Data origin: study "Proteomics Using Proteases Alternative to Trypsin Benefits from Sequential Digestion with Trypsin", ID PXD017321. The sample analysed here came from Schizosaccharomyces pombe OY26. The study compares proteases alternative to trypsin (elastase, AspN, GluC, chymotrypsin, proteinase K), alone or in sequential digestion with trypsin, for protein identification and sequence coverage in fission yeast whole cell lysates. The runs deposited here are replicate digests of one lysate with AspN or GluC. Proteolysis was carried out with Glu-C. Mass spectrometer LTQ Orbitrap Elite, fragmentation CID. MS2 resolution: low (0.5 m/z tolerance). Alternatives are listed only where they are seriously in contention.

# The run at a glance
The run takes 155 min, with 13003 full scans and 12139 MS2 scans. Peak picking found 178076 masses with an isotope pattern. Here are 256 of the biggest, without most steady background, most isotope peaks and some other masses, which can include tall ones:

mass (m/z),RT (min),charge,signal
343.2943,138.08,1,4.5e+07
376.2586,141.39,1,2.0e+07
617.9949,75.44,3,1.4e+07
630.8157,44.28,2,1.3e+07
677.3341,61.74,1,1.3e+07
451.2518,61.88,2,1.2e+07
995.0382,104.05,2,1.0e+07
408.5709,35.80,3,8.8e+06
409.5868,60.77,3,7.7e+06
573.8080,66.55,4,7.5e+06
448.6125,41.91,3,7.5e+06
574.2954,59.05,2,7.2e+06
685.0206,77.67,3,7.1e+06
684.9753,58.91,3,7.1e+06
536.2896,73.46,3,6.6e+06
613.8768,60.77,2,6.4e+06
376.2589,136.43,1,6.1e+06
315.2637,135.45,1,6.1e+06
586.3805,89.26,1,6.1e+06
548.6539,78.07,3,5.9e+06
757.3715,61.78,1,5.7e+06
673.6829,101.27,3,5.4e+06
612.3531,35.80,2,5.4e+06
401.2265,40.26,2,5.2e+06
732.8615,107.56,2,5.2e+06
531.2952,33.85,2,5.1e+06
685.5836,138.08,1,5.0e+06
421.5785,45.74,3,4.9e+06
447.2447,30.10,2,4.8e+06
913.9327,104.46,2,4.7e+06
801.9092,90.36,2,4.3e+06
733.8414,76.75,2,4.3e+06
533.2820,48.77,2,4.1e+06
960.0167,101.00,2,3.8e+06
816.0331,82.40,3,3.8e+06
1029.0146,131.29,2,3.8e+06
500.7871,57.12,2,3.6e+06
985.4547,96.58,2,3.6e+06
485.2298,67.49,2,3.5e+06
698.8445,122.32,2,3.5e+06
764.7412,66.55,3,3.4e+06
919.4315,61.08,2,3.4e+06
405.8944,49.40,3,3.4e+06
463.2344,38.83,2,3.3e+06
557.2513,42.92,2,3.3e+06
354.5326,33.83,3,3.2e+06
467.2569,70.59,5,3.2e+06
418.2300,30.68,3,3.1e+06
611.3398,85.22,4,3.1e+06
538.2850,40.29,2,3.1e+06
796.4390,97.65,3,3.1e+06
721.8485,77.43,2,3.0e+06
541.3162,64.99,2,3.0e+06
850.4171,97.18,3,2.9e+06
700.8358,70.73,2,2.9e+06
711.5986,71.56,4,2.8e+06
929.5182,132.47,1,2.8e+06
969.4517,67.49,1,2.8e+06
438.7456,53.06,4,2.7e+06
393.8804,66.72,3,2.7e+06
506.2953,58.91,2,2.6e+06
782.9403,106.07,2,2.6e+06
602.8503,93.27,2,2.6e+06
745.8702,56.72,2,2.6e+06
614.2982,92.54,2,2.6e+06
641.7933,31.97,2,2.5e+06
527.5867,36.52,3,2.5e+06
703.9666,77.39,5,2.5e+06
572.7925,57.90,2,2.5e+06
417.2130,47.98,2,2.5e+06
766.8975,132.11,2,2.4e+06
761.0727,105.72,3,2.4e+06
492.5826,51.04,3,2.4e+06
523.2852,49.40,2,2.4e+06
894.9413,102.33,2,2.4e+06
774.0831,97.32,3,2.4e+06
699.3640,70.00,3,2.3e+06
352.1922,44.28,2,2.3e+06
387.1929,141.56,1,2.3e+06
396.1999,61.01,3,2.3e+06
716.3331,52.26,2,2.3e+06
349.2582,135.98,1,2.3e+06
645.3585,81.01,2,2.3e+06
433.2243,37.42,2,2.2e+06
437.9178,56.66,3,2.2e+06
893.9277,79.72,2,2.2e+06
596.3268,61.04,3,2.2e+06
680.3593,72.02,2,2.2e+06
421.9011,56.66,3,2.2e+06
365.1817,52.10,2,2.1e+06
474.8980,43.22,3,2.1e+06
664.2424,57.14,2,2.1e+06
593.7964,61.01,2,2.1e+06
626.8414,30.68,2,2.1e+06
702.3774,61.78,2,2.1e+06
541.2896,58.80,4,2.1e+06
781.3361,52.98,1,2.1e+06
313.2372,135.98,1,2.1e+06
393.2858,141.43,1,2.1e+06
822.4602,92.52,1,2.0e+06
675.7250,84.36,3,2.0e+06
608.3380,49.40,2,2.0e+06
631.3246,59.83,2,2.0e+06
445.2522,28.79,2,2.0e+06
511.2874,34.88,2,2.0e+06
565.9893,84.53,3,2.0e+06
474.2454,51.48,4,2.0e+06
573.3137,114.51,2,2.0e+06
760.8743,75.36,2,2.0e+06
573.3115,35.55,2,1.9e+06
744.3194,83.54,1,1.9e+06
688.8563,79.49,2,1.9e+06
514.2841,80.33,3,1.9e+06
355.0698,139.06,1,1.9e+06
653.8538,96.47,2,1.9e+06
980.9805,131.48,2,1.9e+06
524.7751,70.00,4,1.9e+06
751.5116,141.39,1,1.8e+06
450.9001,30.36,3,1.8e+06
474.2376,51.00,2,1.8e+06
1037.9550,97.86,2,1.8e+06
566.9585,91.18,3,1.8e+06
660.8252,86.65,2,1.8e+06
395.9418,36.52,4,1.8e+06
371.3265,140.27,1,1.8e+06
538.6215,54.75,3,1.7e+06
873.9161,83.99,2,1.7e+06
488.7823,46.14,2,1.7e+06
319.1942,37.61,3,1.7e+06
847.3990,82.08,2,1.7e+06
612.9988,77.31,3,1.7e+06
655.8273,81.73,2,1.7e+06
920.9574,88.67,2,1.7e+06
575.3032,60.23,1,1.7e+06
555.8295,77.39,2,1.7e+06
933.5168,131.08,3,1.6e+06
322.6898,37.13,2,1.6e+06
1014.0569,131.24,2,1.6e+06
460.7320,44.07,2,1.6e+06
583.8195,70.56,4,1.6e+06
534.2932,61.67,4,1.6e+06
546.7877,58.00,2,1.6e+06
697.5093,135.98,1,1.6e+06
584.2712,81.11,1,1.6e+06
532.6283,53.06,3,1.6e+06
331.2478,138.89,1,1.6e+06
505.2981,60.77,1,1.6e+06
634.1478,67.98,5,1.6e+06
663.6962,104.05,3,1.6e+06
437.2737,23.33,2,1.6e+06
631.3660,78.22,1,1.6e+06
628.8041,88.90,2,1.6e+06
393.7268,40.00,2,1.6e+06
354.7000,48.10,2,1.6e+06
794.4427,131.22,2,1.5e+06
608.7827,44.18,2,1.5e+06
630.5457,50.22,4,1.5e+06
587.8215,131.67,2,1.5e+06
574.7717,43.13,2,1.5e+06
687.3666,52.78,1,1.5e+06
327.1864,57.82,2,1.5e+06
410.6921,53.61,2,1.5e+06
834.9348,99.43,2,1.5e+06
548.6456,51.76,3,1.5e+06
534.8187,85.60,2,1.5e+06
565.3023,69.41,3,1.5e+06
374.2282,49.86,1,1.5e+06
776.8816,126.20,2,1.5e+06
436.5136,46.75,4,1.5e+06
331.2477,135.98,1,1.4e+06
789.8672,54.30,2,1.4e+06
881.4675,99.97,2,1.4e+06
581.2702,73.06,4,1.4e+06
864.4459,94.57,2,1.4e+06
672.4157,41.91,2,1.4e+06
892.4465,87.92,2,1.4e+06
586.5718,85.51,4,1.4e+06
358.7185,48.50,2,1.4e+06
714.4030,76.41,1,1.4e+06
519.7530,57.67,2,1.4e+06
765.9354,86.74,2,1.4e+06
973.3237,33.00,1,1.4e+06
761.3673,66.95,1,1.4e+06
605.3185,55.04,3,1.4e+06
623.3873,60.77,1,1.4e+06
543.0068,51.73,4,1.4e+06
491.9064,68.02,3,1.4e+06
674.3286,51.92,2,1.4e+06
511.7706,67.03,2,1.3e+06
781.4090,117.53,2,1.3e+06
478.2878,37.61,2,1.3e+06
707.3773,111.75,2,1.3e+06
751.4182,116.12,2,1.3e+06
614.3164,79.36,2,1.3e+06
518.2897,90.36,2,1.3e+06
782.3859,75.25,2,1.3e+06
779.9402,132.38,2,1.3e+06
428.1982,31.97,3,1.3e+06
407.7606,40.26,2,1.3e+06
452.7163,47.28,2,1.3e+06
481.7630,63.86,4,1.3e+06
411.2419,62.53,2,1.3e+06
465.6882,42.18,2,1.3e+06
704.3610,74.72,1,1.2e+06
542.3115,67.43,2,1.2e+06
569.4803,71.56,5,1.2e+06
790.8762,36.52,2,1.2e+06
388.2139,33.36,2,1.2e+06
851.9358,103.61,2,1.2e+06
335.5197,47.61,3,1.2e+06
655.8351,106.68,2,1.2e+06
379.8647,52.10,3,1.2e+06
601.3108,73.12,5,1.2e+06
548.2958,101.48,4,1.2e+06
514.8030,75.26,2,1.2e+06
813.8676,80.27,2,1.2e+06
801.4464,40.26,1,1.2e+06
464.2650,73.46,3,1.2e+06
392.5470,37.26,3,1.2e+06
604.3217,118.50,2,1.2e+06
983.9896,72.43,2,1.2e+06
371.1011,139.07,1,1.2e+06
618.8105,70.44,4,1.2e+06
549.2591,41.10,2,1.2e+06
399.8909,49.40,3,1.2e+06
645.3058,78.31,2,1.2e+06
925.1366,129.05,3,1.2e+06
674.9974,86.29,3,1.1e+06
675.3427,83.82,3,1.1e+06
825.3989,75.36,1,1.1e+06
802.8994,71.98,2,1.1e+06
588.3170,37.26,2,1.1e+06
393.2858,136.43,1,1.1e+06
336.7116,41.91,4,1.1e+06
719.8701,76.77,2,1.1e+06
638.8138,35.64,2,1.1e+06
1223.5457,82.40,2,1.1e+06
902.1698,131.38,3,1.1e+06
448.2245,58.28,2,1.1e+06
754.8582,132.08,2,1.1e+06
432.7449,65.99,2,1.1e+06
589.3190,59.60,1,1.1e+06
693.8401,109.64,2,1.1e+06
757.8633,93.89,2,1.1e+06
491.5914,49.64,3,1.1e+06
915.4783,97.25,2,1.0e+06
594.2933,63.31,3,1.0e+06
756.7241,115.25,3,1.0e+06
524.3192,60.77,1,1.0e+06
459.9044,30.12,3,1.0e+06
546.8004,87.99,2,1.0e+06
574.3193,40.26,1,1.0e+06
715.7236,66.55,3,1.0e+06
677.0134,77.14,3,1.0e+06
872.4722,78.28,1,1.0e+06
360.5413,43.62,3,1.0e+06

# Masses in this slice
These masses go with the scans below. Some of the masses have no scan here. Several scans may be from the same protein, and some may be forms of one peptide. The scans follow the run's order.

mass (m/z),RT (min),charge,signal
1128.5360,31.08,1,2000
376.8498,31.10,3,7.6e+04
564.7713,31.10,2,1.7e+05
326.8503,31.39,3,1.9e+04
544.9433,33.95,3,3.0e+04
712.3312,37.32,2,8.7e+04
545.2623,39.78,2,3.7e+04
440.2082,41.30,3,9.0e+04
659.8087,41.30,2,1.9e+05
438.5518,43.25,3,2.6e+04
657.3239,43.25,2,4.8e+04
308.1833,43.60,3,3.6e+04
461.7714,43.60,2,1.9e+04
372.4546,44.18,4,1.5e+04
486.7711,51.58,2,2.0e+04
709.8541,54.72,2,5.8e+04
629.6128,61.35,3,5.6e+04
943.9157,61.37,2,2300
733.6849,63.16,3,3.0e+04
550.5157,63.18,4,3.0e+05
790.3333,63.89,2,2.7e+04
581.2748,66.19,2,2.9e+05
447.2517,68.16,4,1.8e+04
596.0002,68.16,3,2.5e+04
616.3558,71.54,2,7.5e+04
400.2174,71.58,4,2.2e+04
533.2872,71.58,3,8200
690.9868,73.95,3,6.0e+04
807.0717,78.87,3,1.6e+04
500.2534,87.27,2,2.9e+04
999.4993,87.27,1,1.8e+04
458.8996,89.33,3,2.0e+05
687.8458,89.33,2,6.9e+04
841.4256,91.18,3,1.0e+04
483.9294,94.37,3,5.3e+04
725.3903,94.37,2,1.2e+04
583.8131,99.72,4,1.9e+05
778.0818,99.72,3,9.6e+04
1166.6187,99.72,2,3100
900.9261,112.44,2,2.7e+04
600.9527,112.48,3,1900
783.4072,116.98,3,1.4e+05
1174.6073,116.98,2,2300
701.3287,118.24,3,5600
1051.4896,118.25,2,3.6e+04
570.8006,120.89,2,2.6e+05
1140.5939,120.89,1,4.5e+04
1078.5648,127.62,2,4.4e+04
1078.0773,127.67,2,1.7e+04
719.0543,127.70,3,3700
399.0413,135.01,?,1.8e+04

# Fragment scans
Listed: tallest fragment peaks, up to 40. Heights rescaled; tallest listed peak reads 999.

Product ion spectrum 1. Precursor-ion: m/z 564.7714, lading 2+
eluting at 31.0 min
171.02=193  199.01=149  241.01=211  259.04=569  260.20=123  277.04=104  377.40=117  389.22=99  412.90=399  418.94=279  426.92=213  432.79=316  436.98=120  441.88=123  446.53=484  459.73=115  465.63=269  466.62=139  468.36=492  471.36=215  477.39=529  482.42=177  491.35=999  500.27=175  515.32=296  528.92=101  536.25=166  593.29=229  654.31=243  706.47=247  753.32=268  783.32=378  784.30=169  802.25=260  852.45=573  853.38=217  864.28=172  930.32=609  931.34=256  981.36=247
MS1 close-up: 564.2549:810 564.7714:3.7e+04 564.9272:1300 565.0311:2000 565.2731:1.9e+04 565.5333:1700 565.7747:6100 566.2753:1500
What it could be: {"VVKHEC[Carbamidomethyl]VEE": 0.99}
Source protein: Spermidine synthase (SPBC12C2.07c, Q09741)
Ion assignments:
ion	m/z
y2	277.04
y4	536.25
y6	802.25
y7	930.32
y7++	465.63
y8++	515.32
b2	199.01
b5	593.29
b6	753.32
b7	852.45
b7++	426.92
b8	981.36
b8++	491.35
y2-H2O	259.04
a2	171.02
b7 isotope	853.38
y7 isotope	931.34

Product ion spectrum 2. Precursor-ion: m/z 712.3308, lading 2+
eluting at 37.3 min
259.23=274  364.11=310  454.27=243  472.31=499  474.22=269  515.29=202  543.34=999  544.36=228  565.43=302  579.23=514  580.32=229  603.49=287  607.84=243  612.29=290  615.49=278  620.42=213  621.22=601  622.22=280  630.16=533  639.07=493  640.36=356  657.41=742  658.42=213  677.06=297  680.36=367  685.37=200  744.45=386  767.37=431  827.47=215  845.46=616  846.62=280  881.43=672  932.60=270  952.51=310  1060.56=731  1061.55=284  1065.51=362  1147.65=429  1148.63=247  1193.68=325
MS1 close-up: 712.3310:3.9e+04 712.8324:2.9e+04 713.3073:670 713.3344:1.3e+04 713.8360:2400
What it could be: {"TEKLANSTSQSEE": 0.99}
Source protein: Probable asparagine synthetase [glutamine-hydrolyzing] (asn1, P78753)
Ion assignments:
ion	m/z
y3	364.11
y5	579.23
y6	680.36
y7	767.37
y8	881.43
y9	952.51
y10	1065.51
y11	1193.68
b4	472.31
b5	543.34
b6	657.41
b7	744.45
b8	845.46
b9	932.60
b10	1060.56
b11	1147.65
b12++	639.07
y2-H2O	259.23
y4-H2O	474.22
b4-H2O	454.27
b6-NH3	640.36
b8-H2O	827.47
a5	515.29
b5 isotope	544.36
y5 isotope	580.32
b6 isotope	658.42
b8 isotope	846.62
b10 isotope	1061.55
b11 isotope	1148.63

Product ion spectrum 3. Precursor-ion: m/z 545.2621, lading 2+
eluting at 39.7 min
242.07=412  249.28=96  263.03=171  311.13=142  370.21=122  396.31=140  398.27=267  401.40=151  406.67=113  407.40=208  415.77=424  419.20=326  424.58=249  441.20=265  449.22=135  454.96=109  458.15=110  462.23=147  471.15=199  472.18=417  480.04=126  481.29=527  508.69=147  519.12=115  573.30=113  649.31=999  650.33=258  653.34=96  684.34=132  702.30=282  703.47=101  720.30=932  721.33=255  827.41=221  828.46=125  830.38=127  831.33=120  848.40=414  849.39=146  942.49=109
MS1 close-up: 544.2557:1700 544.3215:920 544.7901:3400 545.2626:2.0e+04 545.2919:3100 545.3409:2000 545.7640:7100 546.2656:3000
What it could be: {"GAIQATERDE": 0.99}
Source protein: Spermidine synthase (SPBC12C2.07c, Q09741)
Ion assignments:
ion	m/z
y2	263.03
y3	419.20
y5	649.31
y6	720.30
y7	848.40
y8++	481.29
b3	242.07
b4	370.21
b5	441.20
b8	827.41
b9	942.49
y6-H2O	702.30
y7-H2O	830.38
y7-H2O++	415.77
b7-H2O	653.34
b9++ or y8-H2O++	472.18
y5 isotope	650.33
y6-H2O isotope	703.47
y6 isotope	721.33
b8 isotope	828.46
y7 isotope	849.39

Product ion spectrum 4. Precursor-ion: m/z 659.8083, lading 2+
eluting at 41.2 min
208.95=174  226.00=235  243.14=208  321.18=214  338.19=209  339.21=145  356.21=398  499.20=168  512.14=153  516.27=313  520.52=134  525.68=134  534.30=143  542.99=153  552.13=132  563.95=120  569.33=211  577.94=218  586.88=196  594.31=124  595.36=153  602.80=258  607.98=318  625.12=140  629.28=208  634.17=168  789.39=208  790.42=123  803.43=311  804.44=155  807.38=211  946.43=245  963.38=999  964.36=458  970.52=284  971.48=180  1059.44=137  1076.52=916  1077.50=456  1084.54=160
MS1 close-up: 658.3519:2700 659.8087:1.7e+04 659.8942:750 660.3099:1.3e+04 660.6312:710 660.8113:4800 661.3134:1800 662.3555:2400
What it could be: {"NKLC[Carbamidomethyl]KYYNSE": 0.99}
Source protein: Spermidine synthase (SPBC12C2.07c, Q09741)
Ion assignments:
ion	m/z
y4	512.14
y6	803.43
y7	963.38
y8	1076.52
y9++	602.80
b2	243.14
b3	356.21
b4	516.27
b6	807.38
b7	970.52
b8	1084.54
b8++	542.99
y8-NH3	1059.44
b3-H2O	338.19
b4-NH3	499.20
b6-H2O	789.39
y6 isotope	804.44
y7 isotope	964.36
b7 isotope	971.48
y8 isotope	1077.50

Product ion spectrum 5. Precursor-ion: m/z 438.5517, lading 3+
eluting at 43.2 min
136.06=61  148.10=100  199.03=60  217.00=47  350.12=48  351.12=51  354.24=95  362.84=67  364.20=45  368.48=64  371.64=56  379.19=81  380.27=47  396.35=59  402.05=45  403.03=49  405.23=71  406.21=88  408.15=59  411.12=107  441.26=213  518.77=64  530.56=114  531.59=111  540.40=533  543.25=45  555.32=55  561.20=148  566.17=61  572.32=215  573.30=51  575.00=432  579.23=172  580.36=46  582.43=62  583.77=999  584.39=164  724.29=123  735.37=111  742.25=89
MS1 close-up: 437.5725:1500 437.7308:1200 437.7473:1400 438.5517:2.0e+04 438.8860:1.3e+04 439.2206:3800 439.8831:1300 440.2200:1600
What it could be: {"KLAQMYKTDSE": 0.99}
Source protein: Small ribosomal subunit protein eS24B (rps2402, O59865)
Ion assignments:
ion	m/z
y1	148.10
y3	350.12
y5	579.23
y6	742.25
y6++	371.64
b4	441.26
b5	572.32
b6	735.37
b9++	540.40
b10++	583.77
y5-H2O	561.20
y6-H2O	724.29
b5-NH3	555.32
b10-H2O++	575.00
imm Y	136.06
b5 isotope	573.30
y5 isotope	580.36

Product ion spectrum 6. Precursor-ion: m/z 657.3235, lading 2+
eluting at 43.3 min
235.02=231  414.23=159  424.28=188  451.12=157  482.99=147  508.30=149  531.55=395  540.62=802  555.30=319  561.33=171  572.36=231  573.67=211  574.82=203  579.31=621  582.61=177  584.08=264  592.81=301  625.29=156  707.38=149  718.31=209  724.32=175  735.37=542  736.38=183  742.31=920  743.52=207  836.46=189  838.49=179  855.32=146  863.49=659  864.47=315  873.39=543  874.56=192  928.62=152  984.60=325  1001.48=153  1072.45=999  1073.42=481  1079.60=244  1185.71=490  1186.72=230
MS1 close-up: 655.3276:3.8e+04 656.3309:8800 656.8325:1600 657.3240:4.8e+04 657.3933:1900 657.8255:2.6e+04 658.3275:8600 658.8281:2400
Same neutral mass as scan 5, in a different charge state and at about the same time. Shared peaks include that scan's b5, b6, y5 and y6.
What it could be: {"KLAQMYKTDSE": 0.99}
Source protein: Small ribosomal subunit protein eS24B (rps2402, O59865)
Ion assignments:
ion	m/z
y2	235.02
y4	451.12
y5	579.31
y6	742.31
y7	873.39
y8	1001.48
y9	1072.45
y10	1185.71
b5	572.36
b6	735.37
b7	863.49
b8++	482.99
b9	1079.60
y5-H2O	561.33
y6-H2O	724.32
y7-H2O	855.32
b4-NH3	424.28
b5-NH3	555.30
b6-NH3	718.31
a6	707.38
b6 isotope	736.38
b7 isotope	864.47
y7 isotope	874.56
y9 isotope	1073.42
y10 isotope	1186.72

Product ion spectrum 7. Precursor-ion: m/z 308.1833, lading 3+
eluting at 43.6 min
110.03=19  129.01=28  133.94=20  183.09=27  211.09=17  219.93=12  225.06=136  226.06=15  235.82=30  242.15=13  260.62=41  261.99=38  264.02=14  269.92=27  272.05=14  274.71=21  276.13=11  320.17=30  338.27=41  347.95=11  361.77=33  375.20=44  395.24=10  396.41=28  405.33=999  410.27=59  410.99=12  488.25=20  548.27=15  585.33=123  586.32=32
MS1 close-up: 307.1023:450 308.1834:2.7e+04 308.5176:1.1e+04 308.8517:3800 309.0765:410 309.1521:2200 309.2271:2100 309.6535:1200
What it could be: {"LSHPLIKD": 0.99}
Source protein: Spermidine synthase (SPBC12C2.07c, Q09741)
Ion assignments:
ion	m/z
y1	133.94
y2	261.99
y3	375.20
y4	488.25
y5	585.33
y6++	361.77
y7++	405.33
b3	338.27
b5	548.27
b5++	274.71
b2-H2O	183.09
b3-H2O	320.17
y5 isotope	586.32

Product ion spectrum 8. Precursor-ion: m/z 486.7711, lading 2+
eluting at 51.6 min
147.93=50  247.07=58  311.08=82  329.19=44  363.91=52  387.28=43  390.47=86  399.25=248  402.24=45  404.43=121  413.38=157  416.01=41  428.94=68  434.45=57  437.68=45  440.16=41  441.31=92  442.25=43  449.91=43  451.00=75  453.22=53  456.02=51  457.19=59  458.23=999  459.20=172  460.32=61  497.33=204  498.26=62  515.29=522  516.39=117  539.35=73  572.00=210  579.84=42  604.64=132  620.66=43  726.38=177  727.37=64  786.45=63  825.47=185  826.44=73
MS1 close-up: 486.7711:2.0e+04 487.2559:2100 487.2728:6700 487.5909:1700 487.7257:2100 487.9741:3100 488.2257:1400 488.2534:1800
What it could be: {"VSKSIPNVE": 0.99}
Source protein: AP-1-like transcription factor (pap1, Q01663)
Ion assignments:
ion	m/z
y1	147.93
y2	247.07
y4	458.23
y7	786.45
b4	402.24
b5	515.29
b7	726.38
b8	825.47
b8++	413.38
y4-H2O	440.16
b5-H2O	497.33
y4 isotope	459.20
b5 isotope	516.39
b7 isotope	727.37
b8 isotope	826.44

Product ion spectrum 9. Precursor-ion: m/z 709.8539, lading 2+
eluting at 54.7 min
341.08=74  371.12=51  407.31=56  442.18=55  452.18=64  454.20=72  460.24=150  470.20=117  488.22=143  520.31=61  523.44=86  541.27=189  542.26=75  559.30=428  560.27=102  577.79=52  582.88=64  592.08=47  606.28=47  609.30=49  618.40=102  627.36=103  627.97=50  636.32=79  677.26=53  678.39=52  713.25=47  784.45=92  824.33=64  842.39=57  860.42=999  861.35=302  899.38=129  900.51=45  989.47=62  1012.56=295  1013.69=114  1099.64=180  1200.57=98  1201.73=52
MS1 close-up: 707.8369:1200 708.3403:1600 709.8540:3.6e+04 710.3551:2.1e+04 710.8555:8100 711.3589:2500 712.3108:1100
What it could be: {"VKTTEPQDLSTAE": 0.99}
Source protein: Pre-mRNA polyadenylation factor fip1 (SPAC22G7.10, Q09801)
Ion assignments:
ion	m/z
y4	407.31
y5	520.31
y8	860.42
y9	989.47
b5	559.30
b7	784.45
b8	899.38
b9	1012.56
b10	1099.64
b11	1200.57
b12++	636.32
y8-H2O	842.39
b5-H2O	541.27
b12-H2O++	627.36
b5 isotope	560.27
y8 isotope	861.35
b8 isotope	900.51
b9 isotope	1013.69
b11 isotope	1201.73

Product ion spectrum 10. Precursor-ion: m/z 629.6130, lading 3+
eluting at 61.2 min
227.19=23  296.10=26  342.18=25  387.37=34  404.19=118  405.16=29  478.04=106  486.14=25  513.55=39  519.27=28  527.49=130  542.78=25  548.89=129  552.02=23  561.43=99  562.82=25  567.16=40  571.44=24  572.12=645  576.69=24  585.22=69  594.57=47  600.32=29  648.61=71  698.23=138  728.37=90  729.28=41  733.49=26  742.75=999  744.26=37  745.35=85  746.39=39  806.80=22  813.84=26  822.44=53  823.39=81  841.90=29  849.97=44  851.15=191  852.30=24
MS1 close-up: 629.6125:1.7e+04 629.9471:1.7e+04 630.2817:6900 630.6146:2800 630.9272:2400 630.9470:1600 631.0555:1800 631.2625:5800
What it could be: {"WGC[Carbamidomethyl]PEDPSGRYQAGHVA": 0.99}
Source protein: Probable asparagine synthetase [glutamine-hydrolyzing] (asn1, P78753)
Ion assignments:
ion	m/z
y14++	742.75
y15++	822.44
y15+++	548.89
y16++	851.15
b3	404.19
b15++	849.97
y7-NH3	728.37
y11++ or b10++	572.12
y7 or b6	745.35
b3 isotope	405.16
y7-NH3 isotope	729.28

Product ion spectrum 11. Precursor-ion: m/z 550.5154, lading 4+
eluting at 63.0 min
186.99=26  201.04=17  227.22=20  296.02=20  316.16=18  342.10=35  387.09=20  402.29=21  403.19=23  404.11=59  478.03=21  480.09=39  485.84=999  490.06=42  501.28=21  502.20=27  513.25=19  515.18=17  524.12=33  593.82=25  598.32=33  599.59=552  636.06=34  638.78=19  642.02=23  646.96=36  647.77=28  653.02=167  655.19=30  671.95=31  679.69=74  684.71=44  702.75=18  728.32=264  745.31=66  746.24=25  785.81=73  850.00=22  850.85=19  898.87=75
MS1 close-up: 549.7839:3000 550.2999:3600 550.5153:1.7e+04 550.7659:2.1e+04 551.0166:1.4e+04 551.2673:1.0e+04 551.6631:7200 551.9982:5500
What it could be: {"WGC[Carbamidomethyl]PEDPSGRYQAGHVAALK": 0.99}
Source protein: Probable asparagine synthetase [glutamine-hydrolyzing] (asn1, P78753)
Ion assignments:
ion	m/z
y4	402.29
y12++	636.06
y14++	728.32
y14+++	485.84
y17+++	599.59
b3	404.11
b6	745.31
y18+++ or b11++	653.02
b6 isotope	746.24

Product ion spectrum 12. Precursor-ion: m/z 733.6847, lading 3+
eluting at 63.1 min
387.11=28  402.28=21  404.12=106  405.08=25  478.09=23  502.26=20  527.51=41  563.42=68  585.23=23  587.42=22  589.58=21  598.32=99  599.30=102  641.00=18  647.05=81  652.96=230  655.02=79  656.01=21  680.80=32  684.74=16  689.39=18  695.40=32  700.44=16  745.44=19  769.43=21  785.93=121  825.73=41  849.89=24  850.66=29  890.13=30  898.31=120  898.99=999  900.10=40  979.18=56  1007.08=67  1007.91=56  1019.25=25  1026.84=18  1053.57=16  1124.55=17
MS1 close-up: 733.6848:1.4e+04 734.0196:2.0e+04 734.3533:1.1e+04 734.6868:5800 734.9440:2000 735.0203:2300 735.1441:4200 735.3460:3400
Against scan 10, this peptide measures about 312.22 Da heavier. Recurring here: that scan's b3. Moved by the same mass, divided by the ion's charge: that scan's y15+++ to 652.96 (y18+++ here), y16++ to 1007.08 (y19++ here).
What it could be: {"WGC[Carbamidomethyl]PEDPSGRYQAGHVAALK": 0.90}
Source protein: Probable asparagine synthetase [glutamine-hydrolyzing] (asn1, P78753)
Ion assignments:
ion	m/z
y4	402.28
y7	695.40
y17++	898.31
y18+++	652.96
y19++	1007.08
b3	404.12
y11-H2O++	598.32
y17+++ or y11-NH3++	599.30
b3 isotope	405.08

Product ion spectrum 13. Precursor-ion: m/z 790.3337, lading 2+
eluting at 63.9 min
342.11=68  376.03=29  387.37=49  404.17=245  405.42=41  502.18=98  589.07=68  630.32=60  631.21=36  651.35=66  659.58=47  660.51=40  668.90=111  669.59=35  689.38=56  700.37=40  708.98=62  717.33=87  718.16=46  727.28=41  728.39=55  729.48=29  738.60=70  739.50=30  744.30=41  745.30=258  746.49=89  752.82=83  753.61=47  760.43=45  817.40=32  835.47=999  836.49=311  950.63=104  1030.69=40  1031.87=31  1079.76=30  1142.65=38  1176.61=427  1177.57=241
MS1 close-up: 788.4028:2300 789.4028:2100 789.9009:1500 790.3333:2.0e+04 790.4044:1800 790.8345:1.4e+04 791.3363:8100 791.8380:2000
Against scan 10, this peptide measures about 307.16 Da lighter. Recurring here: scan 10's b3. Shifted by that mass, divided by the ion's charge: that scan's y14++ to 589.07 (y11++ here), y15++ to 668.90 (y12++ here).
What it could be: {"WGC[Carbamidomethyl]PEDPSGRYQAG": 0.99}
Source protein: Probable asparagine synthetase [glutamine-hydrolyzing] (asn1, P78753)
Ion assignments:
ion	m/z
y6	651.35
y8	835.47
y9	950.63
y11	1176.61
y11++	589.07
y12++	668.90
b3	404.17
b5	630.32
b6	745.30
b10	1142.65
b13++	752.82
y8-H2O	817.40
b6-H2O	727.28
a6	717.33
b6 isotope	746.49
y8 isotope	836.49
y11 isotope	1177.57

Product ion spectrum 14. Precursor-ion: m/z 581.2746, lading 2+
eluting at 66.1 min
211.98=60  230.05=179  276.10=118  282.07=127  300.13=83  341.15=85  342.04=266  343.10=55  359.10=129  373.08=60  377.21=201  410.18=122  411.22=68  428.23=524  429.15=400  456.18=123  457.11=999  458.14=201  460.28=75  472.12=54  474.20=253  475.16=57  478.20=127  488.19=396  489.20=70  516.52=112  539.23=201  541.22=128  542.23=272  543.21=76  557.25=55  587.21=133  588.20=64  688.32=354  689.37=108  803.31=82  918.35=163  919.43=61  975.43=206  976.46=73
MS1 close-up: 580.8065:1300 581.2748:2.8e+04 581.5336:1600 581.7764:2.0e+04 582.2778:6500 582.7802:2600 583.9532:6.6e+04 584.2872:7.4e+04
What it could be: {"WGDDIPTTKE": 0.99}
Source protein: Probable asparagine synthetase [glutamine-hydrolyzing] (asn1, P78753)
Ion assignments:
ion	m/z
y2	276.10
y3	377.21
y4	478.20
y6	688.32
y7	803.31
y8	918.35
y9	975.43
y9++	488.19
b3	359.10
b4	474.20
b5	587.21
y5-H2O	557.25
b3-H2O	341.15
b3-NH3	342.04
b4-H2O	456.18
b4 isotope	475.16
b5 isotope	588.20
y6 isotope	689.37
y8 isotope	919.43
y9 isotope	976.46

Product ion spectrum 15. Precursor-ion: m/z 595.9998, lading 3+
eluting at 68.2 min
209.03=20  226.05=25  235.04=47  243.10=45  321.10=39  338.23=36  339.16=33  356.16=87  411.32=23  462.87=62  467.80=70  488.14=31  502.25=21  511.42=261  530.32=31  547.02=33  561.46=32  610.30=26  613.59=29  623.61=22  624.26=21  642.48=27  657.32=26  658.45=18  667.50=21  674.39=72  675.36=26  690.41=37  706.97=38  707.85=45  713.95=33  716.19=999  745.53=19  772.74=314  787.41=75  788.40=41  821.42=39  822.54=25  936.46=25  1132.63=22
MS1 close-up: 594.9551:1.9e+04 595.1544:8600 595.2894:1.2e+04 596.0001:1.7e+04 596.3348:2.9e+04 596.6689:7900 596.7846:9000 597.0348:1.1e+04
What it could be: {"NKIPSNPVDYKLLRE": 0.99}
Source protein: Probable asparagine synthetase [glutamine-hydrolyzing] (asn1, P78753)
Ion assignments:
ion	m/z
y4	530.32
y6	821.42
y6++	411.32
y7	936.46
y9	1132.63
y11++	667.50
y12++	716.19
y13++	772.74
b2	243.10
b3	356.16
b2-NH3	226.05
b3-H2O	338.23
y6 isotope	822.54

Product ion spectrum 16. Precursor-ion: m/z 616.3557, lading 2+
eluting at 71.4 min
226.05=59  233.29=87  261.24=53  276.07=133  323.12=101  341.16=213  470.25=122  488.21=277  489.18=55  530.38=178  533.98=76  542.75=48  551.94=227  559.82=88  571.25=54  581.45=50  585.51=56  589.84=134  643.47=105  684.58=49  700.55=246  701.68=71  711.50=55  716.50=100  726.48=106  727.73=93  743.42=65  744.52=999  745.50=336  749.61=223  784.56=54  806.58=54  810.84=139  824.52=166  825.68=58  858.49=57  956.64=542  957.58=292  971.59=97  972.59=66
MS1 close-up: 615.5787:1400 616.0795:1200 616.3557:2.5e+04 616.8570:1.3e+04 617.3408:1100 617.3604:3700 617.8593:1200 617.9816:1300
What it could be: no peptide assigned

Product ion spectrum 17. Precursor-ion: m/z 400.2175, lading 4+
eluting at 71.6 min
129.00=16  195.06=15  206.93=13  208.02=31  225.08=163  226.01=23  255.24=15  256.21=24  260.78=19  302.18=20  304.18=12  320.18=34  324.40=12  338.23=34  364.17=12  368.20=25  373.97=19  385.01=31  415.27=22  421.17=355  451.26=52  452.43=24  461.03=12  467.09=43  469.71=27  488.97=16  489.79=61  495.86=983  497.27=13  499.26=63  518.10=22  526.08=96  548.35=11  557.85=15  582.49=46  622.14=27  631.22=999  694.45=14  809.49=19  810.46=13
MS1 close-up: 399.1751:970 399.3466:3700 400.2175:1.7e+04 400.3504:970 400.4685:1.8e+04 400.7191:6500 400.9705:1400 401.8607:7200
What it could be: {"LSHPLIKDGWFRE": 0.99}
Source protein: Spermidine synthase (SPBC12C2.07c, Q09741)
Ion assignments:
ion	m/z
y3	451.26
y8++	526.08
y9++	582.49
y10++	631.22
y10+++	421.17
y12+++	495.86
b3	338.23
b3-H2O	320.18

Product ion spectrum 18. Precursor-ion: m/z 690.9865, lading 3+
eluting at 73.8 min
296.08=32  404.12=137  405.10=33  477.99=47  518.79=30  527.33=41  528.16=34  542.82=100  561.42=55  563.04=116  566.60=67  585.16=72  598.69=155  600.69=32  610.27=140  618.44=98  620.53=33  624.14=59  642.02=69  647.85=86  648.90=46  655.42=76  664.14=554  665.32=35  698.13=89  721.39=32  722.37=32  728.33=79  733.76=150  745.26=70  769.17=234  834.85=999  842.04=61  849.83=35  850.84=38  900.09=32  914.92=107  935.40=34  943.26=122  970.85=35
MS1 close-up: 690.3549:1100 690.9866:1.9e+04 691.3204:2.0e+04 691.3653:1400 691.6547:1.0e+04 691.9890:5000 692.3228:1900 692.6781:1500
Against scan 12, this peptide measures about 128.09 Da lighter. Shared peaks include scan 12's b3. Shifted by that mass, divided by the ion's charge: scan 12's y18+++ to 610.27 (y17+++ here), y19++ to 943.26 (y18++ here).
What it could be: {"WGC[Carbamidomethyl]PEDPSGRYQAGHVAAL": 0.99}
Source protein: Probable asparagine synthetase [glutamine-hydrolyzing] (asn1, P78753)
Ion assignments:
ion	m/z
y13++	664.14
y14++	721.39
y16++	834.85
y17++	914.92
y17+++	610.27
y18++	943.26
b3	404.12
b6	745.26
b15++	849.83
b3 isotope	405.10

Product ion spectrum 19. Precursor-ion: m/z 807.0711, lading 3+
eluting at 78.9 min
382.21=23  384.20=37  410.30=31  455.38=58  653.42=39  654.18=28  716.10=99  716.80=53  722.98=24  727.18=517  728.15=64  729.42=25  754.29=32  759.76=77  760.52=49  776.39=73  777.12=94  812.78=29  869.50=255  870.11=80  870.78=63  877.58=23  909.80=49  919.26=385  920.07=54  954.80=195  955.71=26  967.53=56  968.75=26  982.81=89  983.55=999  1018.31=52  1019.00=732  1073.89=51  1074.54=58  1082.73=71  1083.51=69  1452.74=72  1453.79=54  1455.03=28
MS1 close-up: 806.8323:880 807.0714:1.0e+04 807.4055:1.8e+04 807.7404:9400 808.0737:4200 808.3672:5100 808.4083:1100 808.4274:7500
What it could be: {"AALQAGAVDAVPSDHWAQGGKGAIE": 0.90}
Source protein: C-1-tetrahydrofolate synthase, mitochondrial (ade9, O43007)
Ion assignments:
ion	m/z
y14	1452.74
y14++	727.18
y15++	776.39
y17++	869.50
y18++	919.26
y19++	954.80
y20++	982.81
y22++	1082.73
b4	384.20
b5	455.38
b11	967.53
y22-H2O+++	716.10
y14 isotope	1453.79

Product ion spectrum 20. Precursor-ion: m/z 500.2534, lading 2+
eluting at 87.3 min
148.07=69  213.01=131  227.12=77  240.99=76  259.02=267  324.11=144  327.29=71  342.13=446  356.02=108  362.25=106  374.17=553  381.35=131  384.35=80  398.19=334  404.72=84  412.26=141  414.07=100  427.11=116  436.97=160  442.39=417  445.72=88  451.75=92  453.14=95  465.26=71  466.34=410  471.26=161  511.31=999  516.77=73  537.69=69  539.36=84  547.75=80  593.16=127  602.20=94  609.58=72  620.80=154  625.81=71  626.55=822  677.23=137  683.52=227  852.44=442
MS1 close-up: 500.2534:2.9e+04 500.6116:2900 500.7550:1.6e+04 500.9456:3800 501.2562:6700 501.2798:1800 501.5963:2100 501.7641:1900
What it could be: {"VALNIDPEE": 0.99}
Source protein: Probable asparagine synthetase [glutamine-hydrolyzing] (asn1, P78753)
Ion assignments:
ion	m/z
y1	148.07
y3	374.17
y5	602.20
b4	398.19
b5	511.31
b8	852.44
y2-H2O	259.02
y4-H2O	471.26

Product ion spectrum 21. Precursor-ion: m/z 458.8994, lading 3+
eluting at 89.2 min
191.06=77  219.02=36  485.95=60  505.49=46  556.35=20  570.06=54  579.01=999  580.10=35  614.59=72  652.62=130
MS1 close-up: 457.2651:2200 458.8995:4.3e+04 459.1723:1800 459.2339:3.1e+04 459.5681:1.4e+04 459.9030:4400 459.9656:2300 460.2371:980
What it could be: {"AFWYRKLFDE": 0.99}
Source protein: Probable asparagine synthetase [glutamine-hydrolyzing] (asn1, P78753)
Ion assignments:
ion	m/z
y7++	485.95
y8++	579.01
y9++	652.62
b2	219.02
b9++	614.59
a2	191.06

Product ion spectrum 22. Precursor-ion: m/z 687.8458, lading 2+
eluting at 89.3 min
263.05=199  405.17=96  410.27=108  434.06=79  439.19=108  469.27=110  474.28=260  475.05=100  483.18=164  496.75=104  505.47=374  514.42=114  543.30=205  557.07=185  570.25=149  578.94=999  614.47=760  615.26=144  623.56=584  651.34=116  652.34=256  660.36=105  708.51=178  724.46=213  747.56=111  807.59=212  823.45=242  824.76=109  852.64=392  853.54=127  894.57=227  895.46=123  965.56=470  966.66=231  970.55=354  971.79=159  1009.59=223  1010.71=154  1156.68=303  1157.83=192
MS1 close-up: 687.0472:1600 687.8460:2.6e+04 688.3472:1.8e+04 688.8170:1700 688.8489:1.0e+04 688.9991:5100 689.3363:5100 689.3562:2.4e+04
Same neutral mass as scan 21, in a different charge state and at about the same time. The peaks in common include scan 21's b9++, y8++ and y9++.
What it could be: {"AFWYRKLFDE": 0.99}
Source protein: Probable asparagine synthetase [glutamine-hydrolyzing] (asn1, P78753)
Ion assignments:
ion	m/z
y2	263.05
y3	410.27
y5	651.34
y6	807.59
y7	970.55
y8	1156.68
y8++	578.94
y9++	652.34
b3	405.17
b5	724.46
b6	852.64
b7	965.56
b8++	557.07
b9++	614.47
b6 isotope	853.54
b7 isotope	966.66
y8 isotope	1157.83

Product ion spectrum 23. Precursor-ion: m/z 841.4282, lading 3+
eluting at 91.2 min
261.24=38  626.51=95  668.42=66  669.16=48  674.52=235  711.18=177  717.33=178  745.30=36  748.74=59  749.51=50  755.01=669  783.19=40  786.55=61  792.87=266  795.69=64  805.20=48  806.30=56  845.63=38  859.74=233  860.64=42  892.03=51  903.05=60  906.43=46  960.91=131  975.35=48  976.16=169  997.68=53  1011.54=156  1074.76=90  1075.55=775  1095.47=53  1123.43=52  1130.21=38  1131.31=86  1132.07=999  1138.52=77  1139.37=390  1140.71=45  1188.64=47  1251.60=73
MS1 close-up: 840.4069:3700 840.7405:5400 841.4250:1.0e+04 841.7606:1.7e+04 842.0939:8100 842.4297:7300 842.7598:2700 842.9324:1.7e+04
What it could be: {"HLSN[Deamidated]GSPVLSEEPLKGASDTQILE": 0.70}
Source protein: NifU-like protein C1709.19c (SPBC1709.19c, Q9UUB8), if the peptide is right
Ion assignments:
ion	m/z
y2	261.24
y7	805.20
b9	906.43
b12	1251.60
b12++	626.51
b15++	795.69
b17++	859.74
b18++	903.05
b19++	960.91
b21++	1074.76
b21+++	717.33
b22++	1132.07
b22+++	755.01
b23+++	792.87
b10-H2O	975.35
b21-H2O+++	711.18
b20+++ or b13++	674.52

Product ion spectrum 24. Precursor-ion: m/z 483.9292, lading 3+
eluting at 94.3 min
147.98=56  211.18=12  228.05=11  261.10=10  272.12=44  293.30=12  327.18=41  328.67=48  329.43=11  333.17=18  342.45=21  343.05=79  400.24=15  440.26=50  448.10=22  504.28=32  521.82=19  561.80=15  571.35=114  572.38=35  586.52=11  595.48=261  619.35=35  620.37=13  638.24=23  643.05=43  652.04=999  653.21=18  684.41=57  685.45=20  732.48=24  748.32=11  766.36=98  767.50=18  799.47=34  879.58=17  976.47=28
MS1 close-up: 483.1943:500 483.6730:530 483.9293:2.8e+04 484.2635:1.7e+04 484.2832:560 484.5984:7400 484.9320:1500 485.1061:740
What it could be: {"ARVPFLDKDFLE": 0.99}
Source protein: Probable asparagine synthetase [glutamine-hydrolyzing] (asn1, P78753)
Ion assignments:
ion	m/z
y1	147.98
y2	261.10
y6	766.36
y7++	440.26
b3	327.18
b5	571.35
b6	684.41
b7	799.47
b10++	595.48
b11++	652.04
b11-H2O++	643.05
b5 isotope	572.38
b6 isotope	685.45
y6 isotope	767.50

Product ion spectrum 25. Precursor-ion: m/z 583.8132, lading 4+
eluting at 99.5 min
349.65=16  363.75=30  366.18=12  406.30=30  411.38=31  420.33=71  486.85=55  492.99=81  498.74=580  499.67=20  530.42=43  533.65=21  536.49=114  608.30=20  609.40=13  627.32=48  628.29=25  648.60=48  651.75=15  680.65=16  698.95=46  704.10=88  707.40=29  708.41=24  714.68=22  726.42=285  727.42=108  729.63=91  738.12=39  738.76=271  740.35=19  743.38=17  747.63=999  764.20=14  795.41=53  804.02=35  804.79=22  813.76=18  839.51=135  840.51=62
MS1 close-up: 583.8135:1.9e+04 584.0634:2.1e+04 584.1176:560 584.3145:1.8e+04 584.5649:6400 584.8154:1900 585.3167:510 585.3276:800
What it could be: {"IHAASFVLPTFARDVVDKATSS": 0.99}
Source protein: Spermidine synthase (SPBC12C2.07c, Q09741)
Ion assignments:
ion	m/z
y7	707.40
y12++	648.60
y13++	698.95
y14++	747.63
y14+++	498.74
y15++	804.02
y15+++	536.49
b6	627.32
b7	726.42
b7++	363.75
b8	839.51
b8++	420.33
b7 isotope	727.42
b8 isotope	840.51

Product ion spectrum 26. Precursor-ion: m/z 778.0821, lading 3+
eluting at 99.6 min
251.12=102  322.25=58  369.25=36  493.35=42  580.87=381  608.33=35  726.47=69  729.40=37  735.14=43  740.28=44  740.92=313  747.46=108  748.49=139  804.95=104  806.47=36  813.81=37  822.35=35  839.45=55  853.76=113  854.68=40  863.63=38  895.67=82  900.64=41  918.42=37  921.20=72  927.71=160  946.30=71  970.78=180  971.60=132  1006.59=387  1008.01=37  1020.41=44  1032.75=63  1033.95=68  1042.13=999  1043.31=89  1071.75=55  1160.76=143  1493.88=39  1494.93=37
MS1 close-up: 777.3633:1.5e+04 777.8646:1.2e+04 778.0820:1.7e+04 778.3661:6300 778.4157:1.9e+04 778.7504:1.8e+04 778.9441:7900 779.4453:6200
The same neutral mass as scan 25, at another charge and at about the same time. The peaks in common include that scan's b7, b8 and y14++.
What it could be: {"IHAASFVLPTFARDVVDKATSS": 0.99}
Source protein: Spermidine synthase (SPBC12C2.07c, Q09741)
Ion assignments:
ion	m/z
y5	493.35
y6	608.33
y8	806.47
y14	1493.88
y14++	747.46
y16++	853.76
y18++	970.78
b2	251.12
b3	322.25
b7	726.47
b8	839.45
b15++	813.81
y20-H2O++	1032.75
y14 isotope	1494.93

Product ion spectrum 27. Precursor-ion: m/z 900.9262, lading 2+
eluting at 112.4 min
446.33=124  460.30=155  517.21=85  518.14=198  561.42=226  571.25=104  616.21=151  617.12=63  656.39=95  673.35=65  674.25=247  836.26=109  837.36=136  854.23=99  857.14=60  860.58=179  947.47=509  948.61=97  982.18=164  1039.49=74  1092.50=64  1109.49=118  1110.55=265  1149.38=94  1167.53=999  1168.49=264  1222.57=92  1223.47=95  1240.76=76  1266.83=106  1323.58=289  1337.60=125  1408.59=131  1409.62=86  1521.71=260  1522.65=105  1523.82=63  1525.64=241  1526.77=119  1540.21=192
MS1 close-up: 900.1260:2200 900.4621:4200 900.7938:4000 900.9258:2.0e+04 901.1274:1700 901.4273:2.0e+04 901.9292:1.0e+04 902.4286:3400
What it could be: {"QFSDGVGYSWIDALKD": 0.99}
Source protein: Probable asparagine synthetase [glutamine-hydrolyzing] (asn1, P78753)
Ion assignments:
ion	m/z
y4	446.33
y5	561.42
y7	860.58
y8	947.47
y9	1110.55
y10	1167.53
y11	1266.83
y12	1323.58
y14	1525.64
b8	854.23
b11	1240.76
y6-H2O	656.39
y9-H2O	1092.50
b4-H2O	460.30
b5-H2O	517.21
b5-NH3	518.14
b6-H2O	616.21
b7-H2O	673.35
b8-H2O	836.26
b10-H2O	1109.49
b11-H2O	1222.57
b11-NH3	1223.47
b12-H2O	1337.60
b13-H2O	1408.59
b14-H2O	1521.71
b7-NH3 or y6	674.25
b8-NH3 or y15++	837.36
y8 isotope	948.61
y10 isotope	1168.49
y14 isotope	1526.77

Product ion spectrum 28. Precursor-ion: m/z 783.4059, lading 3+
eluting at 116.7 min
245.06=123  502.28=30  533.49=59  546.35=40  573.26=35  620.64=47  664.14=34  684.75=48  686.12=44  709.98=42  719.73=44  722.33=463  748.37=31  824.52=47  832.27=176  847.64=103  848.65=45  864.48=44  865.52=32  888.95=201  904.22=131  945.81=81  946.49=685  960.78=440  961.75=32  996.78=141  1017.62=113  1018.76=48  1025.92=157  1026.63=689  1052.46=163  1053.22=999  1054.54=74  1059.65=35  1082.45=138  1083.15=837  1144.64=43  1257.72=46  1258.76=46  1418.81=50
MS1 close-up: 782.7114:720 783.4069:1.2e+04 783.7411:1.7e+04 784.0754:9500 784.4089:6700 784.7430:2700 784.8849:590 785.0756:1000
What it could be: {"AILC[Carbamidomethyl]DIDEDVIKVSKQYLPE": 0.99}
Source protein: Spermidine synthase (SPBC12C2.07c, Q09741)
Ion assignments:
ion	m/z
y2	245.06
y7	864.48
y9++	546.35
y12	1418.81
y12++	709.98
y14++	832.27
y15++	888.95
y16++	945.81
y17++	1025.92
y18++	1082.45
y18+++	722.33
b5	573.26
b10	1144.64
b11	1257.72
b18++	1052.46

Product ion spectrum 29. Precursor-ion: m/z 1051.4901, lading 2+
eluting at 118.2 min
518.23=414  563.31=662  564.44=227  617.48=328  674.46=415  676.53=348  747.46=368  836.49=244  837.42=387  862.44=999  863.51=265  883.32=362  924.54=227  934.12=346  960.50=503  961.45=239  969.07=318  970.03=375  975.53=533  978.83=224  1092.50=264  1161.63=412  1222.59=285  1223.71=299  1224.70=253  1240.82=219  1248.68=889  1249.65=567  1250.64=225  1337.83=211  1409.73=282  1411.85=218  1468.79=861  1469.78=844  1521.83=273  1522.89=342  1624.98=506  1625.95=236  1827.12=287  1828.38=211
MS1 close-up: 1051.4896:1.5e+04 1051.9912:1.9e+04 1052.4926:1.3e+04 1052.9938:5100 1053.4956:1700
Compared with scan 27, this peptide measures about 301.13 Da heavier. Shared peaks include scan 27's b11. Shifted by that mass: scan 27's y4 to 747.46 (y7 here), y5 to 862.44 (y8 here), y7 to 1161.63 (y10 here), y8 to 1248.68 (y11 here), y9 to 1411.85 (y12 here).
What it could be: {"QFSDGVGYSWIDALKDTAE": 0.99}
Source protein: Probable asparagine synthetase [glutamine-hydrolyzing] (asn1, P78753)
Ion assignments:
ion	m/z
y5	563.31
y6	676.53
y7	747.46
y8	862.44
y9	975.53
y10	1161.63
y11	1248.68
y12	1411.85
y13	1468.79
y15	1624.98
b11	1240.82
b5-NH3	518.23
b8-H2O	836.49
b8-NH3	837.42
b9-NH3	924.54
b11-H2O	1222.59
b11-NH3	1223.71
b13-NH3	1409.73
b14-H2O	1521.83
y5 isotope	564.44
y8 isotope	863.51
b11-NH3 isotope	1224.70
y11 isotope	1249.65
y13 isotope	1469.78
y15 isotope	1625.95

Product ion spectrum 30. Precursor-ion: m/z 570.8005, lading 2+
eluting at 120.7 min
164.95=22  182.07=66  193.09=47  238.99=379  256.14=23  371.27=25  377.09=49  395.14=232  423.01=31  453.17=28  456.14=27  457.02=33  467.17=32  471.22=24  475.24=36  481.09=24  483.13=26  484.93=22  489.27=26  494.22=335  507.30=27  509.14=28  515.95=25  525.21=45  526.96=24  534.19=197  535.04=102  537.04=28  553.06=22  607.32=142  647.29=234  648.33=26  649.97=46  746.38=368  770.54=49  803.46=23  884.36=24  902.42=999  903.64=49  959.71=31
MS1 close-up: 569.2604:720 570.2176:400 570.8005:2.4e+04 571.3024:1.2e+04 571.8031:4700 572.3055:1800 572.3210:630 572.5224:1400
What it could be: {"ALADYLVGVGY": 0.99}
Source protein: Profilin (cdc3, P39825)
Ion assignments:
ion	m/z
y1	182.07
y2	238.99
y4	395.14
y5	494.22
y6	607.32
b3	256.14
b4	371.27
b5	534.19
b6	647.29
b7	746.38
b8	803.46
b9	902.42
y4-H2O	377.09
b9-H2O	884.36
b6 isotope	648.33

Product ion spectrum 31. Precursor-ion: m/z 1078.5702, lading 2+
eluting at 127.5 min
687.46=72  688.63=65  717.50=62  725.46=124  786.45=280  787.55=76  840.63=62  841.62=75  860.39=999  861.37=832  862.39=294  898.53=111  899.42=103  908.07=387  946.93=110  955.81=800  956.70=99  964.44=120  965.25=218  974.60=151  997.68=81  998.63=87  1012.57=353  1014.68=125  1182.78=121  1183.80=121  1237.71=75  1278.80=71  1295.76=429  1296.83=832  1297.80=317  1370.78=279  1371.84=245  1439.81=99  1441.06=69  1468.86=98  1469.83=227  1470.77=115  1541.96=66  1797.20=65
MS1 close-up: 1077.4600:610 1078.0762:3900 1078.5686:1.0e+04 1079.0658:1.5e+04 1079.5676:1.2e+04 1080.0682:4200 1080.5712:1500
What it could be: none found

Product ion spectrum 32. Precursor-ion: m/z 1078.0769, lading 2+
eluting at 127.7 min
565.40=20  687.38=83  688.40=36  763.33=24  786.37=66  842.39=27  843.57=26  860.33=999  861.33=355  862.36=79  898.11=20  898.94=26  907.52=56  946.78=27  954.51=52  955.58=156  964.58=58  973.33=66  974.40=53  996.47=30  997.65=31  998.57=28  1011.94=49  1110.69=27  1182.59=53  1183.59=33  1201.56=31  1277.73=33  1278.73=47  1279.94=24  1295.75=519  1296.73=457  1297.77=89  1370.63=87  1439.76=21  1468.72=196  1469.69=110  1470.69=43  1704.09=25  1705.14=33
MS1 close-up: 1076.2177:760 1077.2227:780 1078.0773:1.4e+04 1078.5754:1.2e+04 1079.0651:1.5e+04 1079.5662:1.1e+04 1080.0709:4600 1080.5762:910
What it could be: {"NALKFLPGLDILPPTIGSC[Carbamidomethyl]E": 0.90}
Source protein: NifU-like protein C1709.19c (SPBC1709.19c, Q9UUB8)
Ion assignments:
ion	m/z
y7	763.33
y8	860.33
y9	973.33
y11	1201.56
y14	1468.72
b6	687.38
b9	954.51
b11	1182.59
b12	1295.75
b16	1704.09
y8-H2O	842.39
b12-H2O	1277.73
b12-NH3	1278.73
b6 isotope	688.40
y8 isotope	861.33
b12 isotope	1296.73
y14 isotope	1469.69

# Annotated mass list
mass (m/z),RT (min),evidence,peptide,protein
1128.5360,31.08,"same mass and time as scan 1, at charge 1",VVKHEC[Carbamidomethyl]VEE,SPBC12C2.07c
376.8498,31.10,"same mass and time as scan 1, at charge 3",VVKHEC[Carbamidomethyl]VEE,SPBC12C2.07c
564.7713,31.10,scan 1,VVKHEC[Carbamidomethyl]VEE,SPBC12C2.07c
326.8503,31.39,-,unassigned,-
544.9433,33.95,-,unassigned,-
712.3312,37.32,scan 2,TEKLANSTSQSEE,asn1
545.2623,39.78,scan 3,GAIQATERDE,SPBC12C2.07c
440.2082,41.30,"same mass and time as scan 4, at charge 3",NKLC[Carbamidomethyl]KYYNSE,SPBC12C2.07c
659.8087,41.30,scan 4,NKLC[Carbamidomethyl]KYYNSE,SPBC12C2.07c
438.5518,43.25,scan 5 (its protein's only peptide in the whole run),KLAQMYKTDSE,rps2402 (rests on one peptide)
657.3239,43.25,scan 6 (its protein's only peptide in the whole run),KLAQMYKTDSE,rps2402 (rests on one peptide)
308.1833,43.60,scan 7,LSHPLIKD,SPBC12C2.07c
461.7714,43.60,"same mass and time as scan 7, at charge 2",LSHPLIKD,SPBC12C2.07c
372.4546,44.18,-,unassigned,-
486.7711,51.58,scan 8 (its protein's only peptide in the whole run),VSKSIPNVE,pap1 (rests on one peptide)
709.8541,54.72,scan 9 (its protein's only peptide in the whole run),VKTTEPQDLSTAE,SPAC22G7.10 (rests on one peptide)
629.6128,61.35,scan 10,WGC[Carbamidomethyl]PEDPSGRYQAGHVA,asn1
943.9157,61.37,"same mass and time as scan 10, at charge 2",WGC[Carbamidomethyl]PEDPSGRYQAGHVA,asn1
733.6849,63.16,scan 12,WGC[Carbamidomethyl]PEDPSGRYQAGHVAALK,asn1
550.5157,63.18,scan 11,WGC[Carbamidomethyl]PEDPSGRYQAGHVAALK,asn1
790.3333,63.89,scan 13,WGC[Carbamidomethyl]PEDPSGRYQAG,asn1
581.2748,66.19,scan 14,WGDDIPTTKE,asn1
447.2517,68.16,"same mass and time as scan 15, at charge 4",NKIPSNPVDYKLLRE,asn1
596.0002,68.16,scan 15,NKIPSNPVDYKLLRE,asn1
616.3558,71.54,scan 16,unassigned,-
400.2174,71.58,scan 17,LSHPLIKDGWFRE,SPBC12C2.07c
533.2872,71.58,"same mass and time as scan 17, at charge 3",LSHPLIKDGWFRE,SPBC12C2.07c
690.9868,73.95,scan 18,WGC[Carbamidomethyl]PEDPSGRYQAGHVAAL,asn1
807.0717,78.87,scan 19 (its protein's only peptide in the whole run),AALQAGAVDAVPSDHWAQGGKGAIE,ade9 (rests on one peptide)
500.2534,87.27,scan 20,VALNIDPEE,asn1
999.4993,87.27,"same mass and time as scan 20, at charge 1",VALNIDPEE,asn1
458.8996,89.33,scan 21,AFWYRKLFDE,asn1
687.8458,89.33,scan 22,AFWYRKLFDE,asn1
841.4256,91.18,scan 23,HLSN[Deamidated]GSPVLSEEPLKGASDTQILE (uncertain),"SPBC1709.19c, if the peptide is right"
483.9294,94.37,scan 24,ARVPFLDKDFLE,asn1
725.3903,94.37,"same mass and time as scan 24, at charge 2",ARVPFLDKDFLE,asn1
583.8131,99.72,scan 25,IHAASFVLPTFARDVVDKATSS,SPBC12C2.07c
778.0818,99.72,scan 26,IHAASFVLPTFARDVVDKATSS,SPBC12C2.07c
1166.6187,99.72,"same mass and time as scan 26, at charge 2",IHAASFVLPTFARDVVDKATSS,SPBC12C2.07c
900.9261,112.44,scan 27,QFSDGVGYSWIDALKD,asn1
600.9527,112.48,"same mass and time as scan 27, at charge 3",QFSDGVGYSWIDALKD,asn1
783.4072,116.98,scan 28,AILC[Carbamidomethyl]DIDEDVIKVSKQYLPE,SPBC12C2.07c
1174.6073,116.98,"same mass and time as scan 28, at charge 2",AILC[Carbamidomethyl]DIDEDVIKVSKQYLPE,SPBC12C2.07c
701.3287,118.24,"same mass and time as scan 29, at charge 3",QFSDGVGYSWIDALKDTAE,asn1
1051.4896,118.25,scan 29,QFSDGVGYSWIDALKDTAE,asn1
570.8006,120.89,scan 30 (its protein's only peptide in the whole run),ALADYLVGVGY,cdc3 (rests on one peptide)
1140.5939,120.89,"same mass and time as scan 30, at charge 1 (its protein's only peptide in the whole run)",ALADYLVGVGY,cdc3 (rests on one peptide)
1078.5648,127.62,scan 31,unassigned,-
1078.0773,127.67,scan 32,NALKFLPGLDILPPTIGSC[Carbamidomethyl]E,SPBC1709.19c
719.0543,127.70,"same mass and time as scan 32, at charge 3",NALKFLPGLDILPPTIGSC[Carbamidomethyl]E,SPBC1709.19c
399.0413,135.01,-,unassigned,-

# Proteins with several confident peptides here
- Scans 1, 3, 4, 7, 17, 25, 26 and 28: 7 peptides of Spermidine synthase (SPBC12C2.07c, Q09741). These scans cover residues 6-18, 62-71, 106-134 and 267-298 of its 298 residues.
- Scans 2, 10, 11, 12, 13, 14, 15, 18, 20, 21, 22, 24, 27 and 29: 12 peptides of Probable asparagine synthetase [glutamine-hydrolyzing] (asn1, P78753). These scans cover residues 202-216, 253-265, 407-427, 467-485, 500-519 and 538-557 of its 557 residues.